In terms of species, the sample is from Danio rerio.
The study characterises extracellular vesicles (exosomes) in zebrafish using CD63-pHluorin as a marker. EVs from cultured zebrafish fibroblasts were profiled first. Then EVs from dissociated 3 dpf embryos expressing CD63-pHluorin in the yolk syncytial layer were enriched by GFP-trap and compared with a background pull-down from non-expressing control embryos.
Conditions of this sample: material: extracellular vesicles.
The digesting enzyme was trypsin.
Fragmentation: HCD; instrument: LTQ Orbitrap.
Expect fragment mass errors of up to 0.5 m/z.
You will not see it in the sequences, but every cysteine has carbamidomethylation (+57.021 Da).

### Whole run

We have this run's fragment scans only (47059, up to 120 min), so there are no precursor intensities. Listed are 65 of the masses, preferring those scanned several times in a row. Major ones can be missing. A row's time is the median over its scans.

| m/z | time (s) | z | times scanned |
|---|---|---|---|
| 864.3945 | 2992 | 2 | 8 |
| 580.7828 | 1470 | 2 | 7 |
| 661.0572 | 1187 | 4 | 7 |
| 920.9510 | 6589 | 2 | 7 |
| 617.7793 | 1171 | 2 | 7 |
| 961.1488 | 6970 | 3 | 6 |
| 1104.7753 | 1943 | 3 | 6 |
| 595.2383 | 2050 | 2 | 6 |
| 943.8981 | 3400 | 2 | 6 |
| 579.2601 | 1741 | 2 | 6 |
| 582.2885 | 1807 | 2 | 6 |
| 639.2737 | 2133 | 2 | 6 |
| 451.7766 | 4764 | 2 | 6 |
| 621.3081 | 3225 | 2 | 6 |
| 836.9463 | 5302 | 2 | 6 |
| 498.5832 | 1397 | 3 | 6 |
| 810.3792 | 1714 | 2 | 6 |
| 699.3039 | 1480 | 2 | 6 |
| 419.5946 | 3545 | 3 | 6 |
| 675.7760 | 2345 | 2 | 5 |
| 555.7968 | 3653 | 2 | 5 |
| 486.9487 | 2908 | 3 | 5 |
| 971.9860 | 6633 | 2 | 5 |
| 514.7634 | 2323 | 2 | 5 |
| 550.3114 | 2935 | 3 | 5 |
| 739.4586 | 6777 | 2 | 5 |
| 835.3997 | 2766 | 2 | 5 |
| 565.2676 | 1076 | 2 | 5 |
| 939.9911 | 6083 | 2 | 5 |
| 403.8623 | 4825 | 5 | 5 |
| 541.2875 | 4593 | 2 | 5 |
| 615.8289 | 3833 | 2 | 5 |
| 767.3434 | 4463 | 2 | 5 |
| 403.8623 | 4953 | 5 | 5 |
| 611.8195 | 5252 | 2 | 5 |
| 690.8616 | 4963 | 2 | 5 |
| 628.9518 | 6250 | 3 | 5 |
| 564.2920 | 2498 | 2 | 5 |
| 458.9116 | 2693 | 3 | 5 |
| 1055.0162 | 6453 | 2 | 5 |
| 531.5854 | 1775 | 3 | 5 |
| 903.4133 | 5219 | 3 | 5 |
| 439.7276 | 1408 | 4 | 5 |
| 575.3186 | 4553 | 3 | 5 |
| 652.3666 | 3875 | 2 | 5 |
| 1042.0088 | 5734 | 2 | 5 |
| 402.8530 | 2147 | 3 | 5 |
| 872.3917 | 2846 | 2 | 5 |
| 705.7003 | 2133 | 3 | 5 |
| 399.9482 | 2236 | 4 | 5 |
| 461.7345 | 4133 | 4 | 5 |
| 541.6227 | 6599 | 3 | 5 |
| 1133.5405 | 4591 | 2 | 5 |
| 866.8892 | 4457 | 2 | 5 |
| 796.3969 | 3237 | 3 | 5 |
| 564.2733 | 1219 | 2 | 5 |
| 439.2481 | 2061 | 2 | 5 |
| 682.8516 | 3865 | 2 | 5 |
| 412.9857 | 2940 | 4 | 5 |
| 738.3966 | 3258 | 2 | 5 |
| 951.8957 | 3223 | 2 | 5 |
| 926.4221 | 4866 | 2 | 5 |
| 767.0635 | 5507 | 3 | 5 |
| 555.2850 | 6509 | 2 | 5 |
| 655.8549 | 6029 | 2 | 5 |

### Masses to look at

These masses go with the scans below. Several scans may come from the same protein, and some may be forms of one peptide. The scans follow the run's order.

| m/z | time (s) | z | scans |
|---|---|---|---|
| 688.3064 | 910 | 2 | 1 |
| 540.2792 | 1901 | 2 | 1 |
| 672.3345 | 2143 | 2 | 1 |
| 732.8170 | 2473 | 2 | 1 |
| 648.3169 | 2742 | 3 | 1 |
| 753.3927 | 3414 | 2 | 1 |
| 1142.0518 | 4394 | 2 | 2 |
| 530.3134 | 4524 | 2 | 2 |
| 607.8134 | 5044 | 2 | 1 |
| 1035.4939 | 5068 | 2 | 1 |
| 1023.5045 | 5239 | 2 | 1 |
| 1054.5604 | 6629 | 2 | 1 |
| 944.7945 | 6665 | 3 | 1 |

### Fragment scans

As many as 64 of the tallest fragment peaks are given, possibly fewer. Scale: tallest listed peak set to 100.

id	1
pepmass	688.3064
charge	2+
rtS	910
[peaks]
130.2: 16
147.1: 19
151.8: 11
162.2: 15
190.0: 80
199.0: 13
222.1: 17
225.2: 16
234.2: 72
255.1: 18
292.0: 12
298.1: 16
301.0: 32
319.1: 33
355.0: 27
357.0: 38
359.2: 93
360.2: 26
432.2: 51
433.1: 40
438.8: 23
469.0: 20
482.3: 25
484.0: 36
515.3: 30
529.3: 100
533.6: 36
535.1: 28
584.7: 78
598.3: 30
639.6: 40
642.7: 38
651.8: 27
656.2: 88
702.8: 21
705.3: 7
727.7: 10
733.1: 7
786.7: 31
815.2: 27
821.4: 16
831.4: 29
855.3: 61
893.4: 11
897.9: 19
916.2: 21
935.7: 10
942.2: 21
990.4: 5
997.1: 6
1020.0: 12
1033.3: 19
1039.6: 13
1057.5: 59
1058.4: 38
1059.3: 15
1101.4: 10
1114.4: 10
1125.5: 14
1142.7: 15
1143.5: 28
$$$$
Best candidate: (+42.01)-M(+15.99)EPEEKNPESK, near certain
Ion assignments:
- 147.1: y1
- 234.2: y2
- 831.4: y7
- 1057.5: y9
- 529.3: y9(2+)
- 190.0: b1
- 319.1: b2
- 130.2: y1-17
- 301.0: b2-18
- 656.2: b5-18
- 1125.5: b9-17
- 1058.4: y9 M+1

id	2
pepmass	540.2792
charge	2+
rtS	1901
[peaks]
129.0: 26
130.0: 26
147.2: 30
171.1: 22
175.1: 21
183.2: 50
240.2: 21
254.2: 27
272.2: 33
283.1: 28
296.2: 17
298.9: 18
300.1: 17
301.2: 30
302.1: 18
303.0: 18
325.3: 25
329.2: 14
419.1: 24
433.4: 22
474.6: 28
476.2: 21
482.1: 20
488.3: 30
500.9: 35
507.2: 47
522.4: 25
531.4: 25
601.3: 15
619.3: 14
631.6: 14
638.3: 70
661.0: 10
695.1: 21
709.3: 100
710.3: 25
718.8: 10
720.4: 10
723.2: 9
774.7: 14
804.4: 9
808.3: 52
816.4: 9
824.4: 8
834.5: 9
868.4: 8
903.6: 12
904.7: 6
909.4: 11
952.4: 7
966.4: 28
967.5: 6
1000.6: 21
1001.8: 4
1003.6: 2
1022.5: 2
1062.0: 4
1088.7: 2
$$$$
Best candidate: IGTVAMSSSAR, near certain
Ion assignments:
- 175.1: y1
- 507.2: y5
- 638.3: y6
- 709.3: y7
- 808.3: y8
- 909.4: y9
- 966.4: y10
- 171.1: b2
- 272.2: b3
- 834.5: b9
- 254.2: b3-18
- 816.4: b9-18
- 531.4: prec-18(2+)
- 710.3: y7 M+1
- 967.5: y10 M+1

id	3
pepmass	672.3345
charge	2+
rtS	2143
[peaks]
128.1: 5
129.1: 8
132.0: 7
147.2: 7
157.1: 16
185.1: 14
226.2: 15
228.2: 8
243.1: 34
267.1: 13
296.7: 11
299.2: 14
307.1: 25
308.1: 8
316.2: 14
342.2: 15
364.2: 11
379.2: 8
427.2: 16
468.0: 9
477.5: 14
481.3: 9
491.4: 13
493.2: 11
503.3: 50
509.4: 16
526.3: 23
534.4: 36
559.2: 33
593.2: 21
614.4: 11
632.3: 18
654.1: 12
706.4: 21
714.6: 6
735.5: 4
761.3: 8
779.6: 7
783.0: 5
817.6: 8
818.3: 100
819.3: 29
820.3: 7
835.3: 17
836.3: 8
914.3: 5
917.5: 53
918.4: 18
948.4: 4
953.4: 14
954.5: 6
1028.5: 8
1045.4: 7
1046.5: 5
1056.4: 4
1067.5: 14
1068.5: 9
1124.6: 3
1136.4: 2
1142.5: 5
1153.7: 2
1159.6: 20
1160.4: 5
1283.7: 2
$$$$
Best candidate: ALNQVGEEPVCK, near certain
Ion assignments:
- 147.2: y1
- 307.1: y2
- 503.3: y4
- 632.3: y5
- 761.3: y6
- 818.3: y7
- 917.5: y8
- 1045.4: y9
- 1159.6: y10
- 185.1: b2
- 299.2: b3
- 427.2: b4
- 526.3: b5
- 129.1: y1-18
- 1028.5: y9-17
- 1142.5: y10-17
- 509.4: b5-17
- 157.1: a2
- 819.3: y7 M+1
- 918.4: y8 M+1
- 1046.5: y9 M+1
- 1160.4: y10 M+1

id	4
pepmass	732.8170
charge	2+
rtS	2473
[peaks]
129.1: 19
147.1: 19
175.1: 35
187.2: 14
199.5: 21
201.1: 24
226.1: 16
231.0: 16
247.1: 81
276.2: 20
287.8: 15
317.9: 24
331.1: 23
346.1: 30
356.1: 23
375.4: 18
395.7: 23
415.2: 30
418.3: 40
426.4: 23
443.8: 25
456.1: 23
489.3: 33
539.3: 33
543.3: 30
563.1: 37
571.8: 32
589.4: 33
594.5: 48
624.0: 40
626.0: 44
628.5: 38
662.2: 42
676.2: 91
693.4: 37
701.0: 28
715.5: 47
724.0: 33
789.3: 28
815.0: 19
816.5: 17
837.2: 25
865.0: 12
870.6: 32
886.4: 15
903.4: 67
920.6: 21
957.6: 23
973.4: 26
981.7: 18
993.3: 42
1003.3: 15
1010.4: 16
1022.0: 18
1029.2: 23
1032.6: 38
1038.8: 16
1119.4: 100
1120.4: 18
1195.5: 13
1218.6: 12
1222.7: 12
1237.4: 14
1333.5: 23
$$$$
Best candidate: MDVSENIEEDQR, near certain
Ion assignments:
- 175.1: y1
- 418.3: y3
- 903.4: y7
- 1032.6: y8
- 1119.4: y9
- 1218.6: y10
- 1333.5: y11
- 247.1: b2
- 346.1: b3
- 886.4: y7-17
- 415.2: b4-18
- 676.2: y5 or b6
- 789.3: y6 or b7
- 724.0: prec-18(2+)
- 1120.4: y9 M+1

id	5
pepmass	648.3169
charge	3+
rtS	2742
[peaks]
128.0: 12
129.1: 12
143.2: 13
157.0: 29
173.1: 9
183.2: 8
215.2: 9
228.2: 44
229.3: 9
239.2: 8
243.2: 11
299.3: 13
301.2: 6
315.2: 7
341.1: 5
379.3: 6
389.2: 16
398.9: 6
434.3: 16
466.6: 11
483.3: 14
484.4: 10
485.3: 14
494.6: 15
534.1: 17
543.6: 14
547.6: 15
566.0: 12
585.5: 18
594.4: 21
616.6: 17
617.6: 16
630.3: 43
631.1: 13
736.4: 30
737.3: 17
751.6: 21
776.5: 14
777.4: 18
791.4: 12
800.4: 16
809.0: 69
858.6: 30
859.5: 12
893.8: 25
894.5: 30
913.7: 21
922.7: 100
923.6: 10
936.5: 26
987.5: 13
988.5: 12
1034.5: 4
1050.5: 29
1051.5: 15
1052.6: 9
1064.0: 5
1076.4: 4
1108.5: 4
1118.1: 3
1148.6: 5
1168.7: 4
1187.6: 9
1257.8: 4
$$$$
Best candidate: VGAVDADQHNSLGGQYGVR, near certain
Ion assignments:
- 736.4: y7
- 936.5: y9
- 1050.5: y10
- 1187.6: y11
- 594.4: y11(2+)
- 751.6: y14(2+)
- 809.0: y15(2+)
- 858.6: y16(2+)
- 922.7: y18(2+)
- 228.2: b3
- 547.6: b11(2+)
- 585.5: y11-18(2+)
- 1076.4: b11-18
- 129.1: a2
- 485.3: a6
- 157.0: b2 or y1-18
- 737.3: y7 M+1
- 1051.5: y10 M+1

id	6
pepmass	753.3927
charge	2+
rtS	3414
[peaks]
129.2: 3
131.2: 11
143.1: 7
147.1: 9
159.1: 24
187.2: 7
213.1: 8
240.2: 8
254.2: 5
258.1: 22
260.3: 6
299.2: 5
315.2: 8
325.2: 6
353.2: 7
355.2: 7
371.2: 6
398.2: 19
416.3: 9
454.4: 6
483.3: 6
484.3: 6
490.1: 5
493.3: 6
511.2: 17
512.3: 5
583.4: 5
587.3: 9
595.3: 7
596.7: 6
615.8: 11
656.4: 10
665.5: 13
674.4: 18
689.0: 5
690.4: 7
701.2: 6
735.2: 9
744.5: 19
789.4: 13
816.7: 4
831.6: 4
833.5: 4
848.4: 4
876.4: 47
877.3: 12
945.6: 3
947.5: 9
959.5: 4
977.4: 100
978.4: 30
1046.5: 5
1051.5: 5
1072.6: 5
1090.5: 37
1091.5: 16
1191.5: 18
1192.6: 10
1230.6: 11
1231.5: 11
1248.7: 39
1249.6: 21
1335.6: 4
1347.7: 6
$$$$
Best candidate: SAVGTLTSDSNNVIK, near certain
Ion assignments:
- 147.1: y1
- 260.3: y2
- 587.3: y5
- 674.4: y6
- 789.4: y7
- 876.4: y8
- 977.4: y9
- 1090.5: y10
- 1191.5: y11
- 1248.7: y12
- 1347.7: y13
- 159.1: b2
- 258.1: b3
- 315.2: b4
- 416.3: b5
- 129.2: y1-18
- 656.4: y6-18
- 959.5: y9-18
- 1072.6: y10-18
- 1230.6: y12-18
- 615.8: y12-18(2+)
- 665.5: y13-18(2+)
- 240.2: b3-18
- 398.2: b5-18
- 511.2: b6-18
- 131.2: a2
- 744.5: prec-18(2+)
- 877.3: y8 M+1
- 978.4: y9 M+1
- 1091.5: y10 M+1
- 1192.6: y11 M+1
- 1249.6: y12 M+1

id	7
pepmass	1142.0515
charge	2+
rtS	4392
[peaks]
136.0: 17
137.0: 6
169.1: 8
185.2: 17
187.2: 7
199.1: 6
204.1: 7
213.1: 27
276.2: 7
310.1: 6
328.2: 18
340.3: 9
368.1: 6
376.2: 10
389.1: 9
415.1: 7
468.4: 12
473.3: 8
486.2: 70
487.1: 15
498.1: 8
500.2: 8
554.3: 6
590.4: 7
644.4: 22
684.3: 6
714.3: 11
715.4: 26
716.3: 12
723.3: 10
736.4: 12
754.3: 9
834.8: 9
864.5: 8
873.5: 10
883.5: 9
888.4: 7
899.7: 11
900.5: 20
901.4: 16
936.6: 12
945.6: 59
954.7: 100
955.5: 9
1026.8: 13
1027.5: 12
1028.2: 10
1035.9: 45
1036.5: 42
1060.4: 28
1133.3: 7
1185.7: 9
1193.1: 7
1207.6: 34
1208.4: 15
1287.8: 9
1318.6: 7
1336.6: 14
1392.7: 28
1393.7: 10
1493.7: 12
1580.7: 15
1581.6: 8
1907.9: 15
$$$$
Best candidate: VIYPTESTGQFCGQAGTPLEK, near certain
Ion assignments:
- 276.2: y2
- 389.1: y3
- 486.2: y4
- 644.4: y6
- 715.4: y7
- 900.5: y9
- 1060.4: y10
- 1207.6: y11
- 1392.7: y13
- 1493.7: y14
- 1580.7: y15
- 1907.9: y18
- 954.7: y18(2+)
- 1035.9: y19(2+)
- 213.1: b2
- 376.2: b3
- 473.3: b4
- 883.5: y9-17
- 1318.6: y12-17
- 945.6: y18-18(2+)
- 873.5: b8-18
- 185.2: a2
- 1133.3: prec-18(2+)
- 136.0: Imm-Y
- 487.1: y4 M+1
- 716.3: y7 M+1
- 1208.4: y11 M+1
- 1393.7: y13 M+1
- 1581.6: y15 M+1

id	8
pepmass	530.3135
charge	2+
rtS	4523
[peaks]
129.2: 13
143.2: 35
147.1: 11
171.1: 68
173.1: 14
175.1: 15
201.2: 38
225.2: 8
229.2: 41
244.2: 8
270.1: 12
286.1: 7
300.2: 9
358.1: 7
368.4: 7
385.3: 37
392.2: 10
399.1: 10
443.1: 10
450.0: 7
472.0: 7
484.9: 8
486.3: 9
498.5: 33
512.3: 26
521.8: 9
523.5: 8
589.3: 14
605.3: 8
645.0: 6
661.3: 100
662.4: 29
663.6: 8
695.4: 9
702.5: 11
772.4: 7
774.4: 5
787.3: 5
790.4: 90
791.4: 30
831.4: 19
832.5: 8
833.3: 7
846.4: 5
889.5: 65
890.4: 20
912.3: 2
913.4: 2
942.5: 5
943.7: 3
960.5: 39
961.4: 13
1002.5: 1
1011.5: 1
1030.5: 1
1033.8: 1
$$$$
Best candidate: VAVEYIPLR, near certain
Ion assignments:
- 175.1: y1
- 385.3: y3
- 498.5: y4
- 661.3: y5
- 790.4: y6
- 889.5: y7
- 960.5: y8
- 171.1: b2
- 270.1: b3
- 399.1: b4
- 942.5: y8-18
- 143.2: a2
- 662.4: y5 M+1
- 791.4: y6 M+1
- 890.4: y7 M+1
- 943.7: y8-18 M+1
- 961.4: y8 M+1

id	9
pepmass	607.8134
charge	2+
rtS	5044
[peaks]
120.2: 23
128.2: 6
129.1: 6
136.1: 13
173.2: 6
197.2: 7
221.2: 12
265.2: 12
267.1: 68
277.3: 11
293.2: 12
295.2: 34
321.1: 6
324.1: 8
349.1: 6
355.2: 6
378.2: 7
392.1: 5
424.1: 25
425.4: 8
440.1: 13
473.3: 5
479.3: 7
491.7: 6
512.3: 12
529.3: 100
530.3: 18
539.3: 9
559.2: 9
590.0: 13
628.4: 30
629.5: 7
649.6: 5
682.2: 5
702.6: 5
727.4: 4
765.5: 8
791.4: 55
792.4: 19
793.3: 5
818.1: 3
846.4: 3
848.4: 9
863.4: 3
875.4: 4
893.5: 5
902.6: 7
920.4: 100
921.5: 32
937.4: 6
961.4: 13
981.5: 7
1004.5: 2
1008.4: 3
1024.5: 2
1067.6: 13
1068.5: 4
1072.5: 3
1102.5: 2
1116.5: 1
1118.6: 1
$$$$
Best candidate: FFEYVPSGIR, near certain
Ion assignments:
- 529.3: y5
- 265.2: y5(2+)
- 628.4: y6
- 791.4: y7
- 920.4: y8
- 1067.6: y9
- 295.2: b2
- 424.1: b3
- 512.3: y5-17
- 902.6: y8-18
- 277.3: b2-18
- 765.5: b6-18
- 267.1: a2
- 559.2: a4
- 136.1: Imm-Y
- 530.3: y5 M+1
- 629.5: y6 M+1
- 792.4: y7 M+1
- 921.5: y8 M+1
- 1068.5: y9 M+1

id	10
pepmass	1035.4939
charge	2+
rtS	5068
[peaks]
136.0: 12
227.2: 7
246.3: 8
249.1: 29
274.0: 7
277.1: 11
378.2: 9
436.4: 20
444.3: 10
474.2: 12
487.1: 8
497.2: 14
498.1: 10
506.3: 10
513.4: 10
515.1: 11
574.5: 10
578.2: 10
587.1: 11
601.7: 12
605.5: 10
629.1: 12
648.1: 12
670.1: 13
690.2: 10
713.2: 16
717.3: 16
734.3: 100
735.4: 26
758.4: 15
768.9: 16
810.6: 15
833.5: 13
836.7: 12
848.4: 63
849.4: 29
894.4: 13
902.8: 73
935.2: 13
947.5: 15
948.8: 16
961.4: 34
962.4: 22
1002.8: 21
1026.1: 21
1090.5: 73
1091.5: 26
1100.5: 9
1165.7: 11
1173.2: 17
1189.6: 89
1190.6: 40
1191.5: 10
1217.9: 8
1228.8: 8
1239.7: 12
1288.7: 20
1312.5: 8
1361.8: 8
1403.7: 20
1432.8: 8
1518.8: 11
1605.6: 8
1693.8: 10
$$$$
Best candidate: LYTSSDDVVELNPSNFNR, near certain
Ion assignments:
- 734.3: y6
- 848.4: y7
- 961.4: y8
- 1090.5: y9
- 1189.6: y10
- 1288.7: y11
- 1403.7: y12
- 1518.8: y13
- 1605.6: y14
- 277.1: b2
- 378.2: b3
- 717.3: y6-17
- 249.1: a2
- 136.0: Imm-Y
- 735.4: y6 M+1
- 849.4: y7 M+1
- 1091.5: y9 M+1
- 1190.6: y10 M+1

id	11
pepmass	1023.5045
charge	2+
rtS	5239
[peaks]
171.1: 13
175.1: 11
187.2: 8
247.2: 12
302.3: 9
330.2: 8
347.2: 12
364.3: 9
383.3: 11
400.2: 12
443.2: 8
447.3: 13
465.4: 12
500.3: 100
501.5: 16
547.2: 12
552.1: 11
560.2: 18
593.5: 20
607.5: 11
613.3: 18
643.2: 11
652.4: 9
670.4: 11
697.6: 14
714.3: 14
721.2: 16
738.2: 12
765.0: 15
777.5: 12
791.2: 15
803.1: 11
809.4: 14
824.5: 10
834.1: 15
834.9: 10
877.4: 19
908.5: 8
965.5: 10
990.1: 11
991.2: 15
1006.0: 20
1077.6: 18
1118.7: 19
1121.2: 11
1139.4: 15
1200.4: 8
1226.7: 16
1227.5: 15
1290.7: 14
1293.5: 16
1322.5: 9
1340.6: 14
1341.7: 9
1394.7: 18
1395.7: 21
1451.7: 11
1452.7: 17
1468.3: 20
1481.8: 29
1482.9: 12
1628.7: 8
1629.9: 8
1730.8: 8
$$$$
Best candidate: STQTFSTTDSLYTIPVER, near certain
Ion assignments:
- 175.1: y1
- 500.3: y4
- 613.3: y5
- 714.3: y6
- 877.4: y7
- 1077.6: y9
- 1293.5: y11
- 1394.7: y12
- 1481.8: y13
- 1628.7: y14
- 652.4: b6
- 171.1: b2-18
- 400.2: b4-18
- 547.2: b5-18
- 1482.9: y13 M+1
- 1629.9: y14 M+1

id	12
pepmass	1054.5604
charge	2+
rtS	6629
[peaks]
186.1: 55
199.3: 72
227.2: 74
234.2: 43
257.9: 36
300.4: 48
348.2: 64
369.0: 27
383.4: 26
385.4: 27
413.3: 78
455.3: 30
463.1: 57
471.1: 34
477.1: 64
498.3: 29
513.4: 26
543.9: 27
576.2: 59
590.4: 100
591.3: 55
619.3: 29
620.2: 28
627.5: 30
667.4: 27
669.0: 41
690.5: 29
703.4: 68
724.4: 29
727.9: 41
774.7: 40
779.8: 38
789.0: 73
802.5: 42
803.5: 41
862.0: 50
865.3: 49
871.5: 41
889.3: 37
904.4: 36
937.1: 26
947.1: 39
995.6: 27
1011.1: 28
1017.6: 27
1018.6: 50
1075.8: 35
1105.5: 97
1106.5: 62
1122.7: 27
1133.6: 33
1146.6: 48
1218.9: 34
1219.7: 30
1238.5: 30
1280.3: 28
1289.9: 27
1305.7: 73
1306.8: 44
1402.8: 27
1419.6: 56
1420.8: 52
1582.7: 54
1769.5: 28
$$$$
Best candidate: LIIDAYNSLSSEVILENSK, near certain
Ion assignments:
- 234.2: y2
- 348.2: y3
- 477.1: y4
- 590.4: y5
- 703.4: y6
- 802.5: y7
- 1018.6: y9
- 1105.5: y10
- 1305.7: y12
- 1419.6: y13
- 1582.7: y14
- 227.2: b2
- 455.3: b4
- 1402.8: y13-17
- 199.3: a2
- 498.3: a5
- 1106.5: y10 M+1
- 1306.8: y12 M+1
- 1420.8: y13 M+1

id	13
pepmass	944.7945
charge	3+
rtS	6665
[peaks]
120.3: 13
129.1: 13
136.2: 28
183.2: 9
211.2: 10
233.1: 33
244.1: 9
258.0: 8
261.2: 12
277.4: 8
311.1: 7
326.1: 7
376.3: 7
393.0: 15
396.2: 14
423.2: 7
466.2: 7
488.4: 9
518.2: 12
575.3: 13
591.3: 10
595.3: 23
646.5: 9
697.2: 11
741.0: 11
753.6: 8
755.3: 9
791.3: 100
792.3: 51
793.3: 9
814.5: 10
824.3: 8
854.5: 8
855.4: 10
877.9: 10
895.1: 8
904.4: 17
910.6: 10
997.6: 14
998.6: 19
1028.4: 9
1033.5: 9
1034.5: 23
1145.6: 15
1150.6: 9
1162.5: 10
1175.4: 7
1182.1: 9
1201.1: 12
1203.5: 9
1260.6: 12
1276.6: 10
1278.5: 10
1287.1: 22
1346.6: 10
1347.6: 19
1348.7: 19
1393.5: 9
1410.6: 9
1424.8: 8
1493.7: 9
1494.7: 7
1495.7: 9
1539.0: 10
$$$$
Best candidate: FLPIKPCFYQDFNEEIPVEYQR, very likely
Ion assignments:
- 466.2: y3
- 595.3: y4
- 791.3: y6
- 396.2: y6(2+)
- 904.4: y7
- 1033.5: y8
- 1162.5: y9
- 1276.6: y10
- 1287.1: y20(2+)
- 261.2: b2
- 1145.6: y9-17
- 233.1: a2
- 136.2: Imm-Y
- 792.3: y6 M+1

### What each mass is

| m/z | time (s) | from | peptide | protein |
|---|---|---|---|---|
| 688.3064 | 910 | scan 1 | (+42.01)-M(+15.99)EPEEKNPESK | slc44a2 |
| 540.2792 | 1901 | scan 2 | IGTVAMSSSAR | med20 |
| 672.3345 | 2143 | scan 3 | ALNQVGEEPVCK | itgb4 |
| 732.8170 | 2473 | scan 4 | MDVSENIEEDQR | sec63 |
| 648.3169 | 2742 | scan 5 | VGAVDADQHNSLGGQYGVR | pdia6 |
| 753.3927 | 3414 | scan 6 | SAVGTLTSDSNNVIK | itgb1b |
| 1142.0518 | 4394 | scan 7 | VIYPTESTGQFCGQAGTPLEK | slc44a2 |
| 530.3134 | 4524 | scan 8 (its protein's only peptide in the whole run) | VAVEYIPLR | dhcr24 (rests on one peptide) |
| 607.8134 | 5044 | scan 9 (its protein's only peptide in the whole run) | FFEYVPSGIR | utp4 (rests on one peptide) |
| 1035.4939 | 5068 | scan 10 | LYTSSDDVVELNPSNFNR | pdia6 |
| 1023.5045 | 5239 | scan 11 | STQTFSTTDSLYTIPVER | itgb4 |
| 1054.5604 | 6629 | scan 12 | LIIDAYNSLSSEVILENSK | itgb1b |
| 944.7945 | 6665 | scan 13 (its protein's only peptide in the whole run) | FLPIKPCFYQDFNEEIPVEYQR | scamp2l (rests on one peptide) |

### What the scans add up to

- Scans 1 and 7: 2 peptides of Choline transporter-like protein (slc44a2, E7F1Z8). These scans cover residues 1-11 and 63-83 of its 717 residues.
- Scans 3 and 11: 2 peptides of Integrin beta-4 isoform X1 (itgb4, A0AC58G6C8). These scans cover residues 412-423 and 1117-1134 of its 1979 residues.
- Scans 5 and 10: 2 peptides of Protein disulfide-isomerase A6 (pdia6, Q803F3). These scans cover residues 20-37 and 78-96 of its 440 residues.
- Scans 6 and 12: 2 peptides of Integrin beta (itgb1b, Q3YAA0). These scans cover residues 351-384 of its 795 residues.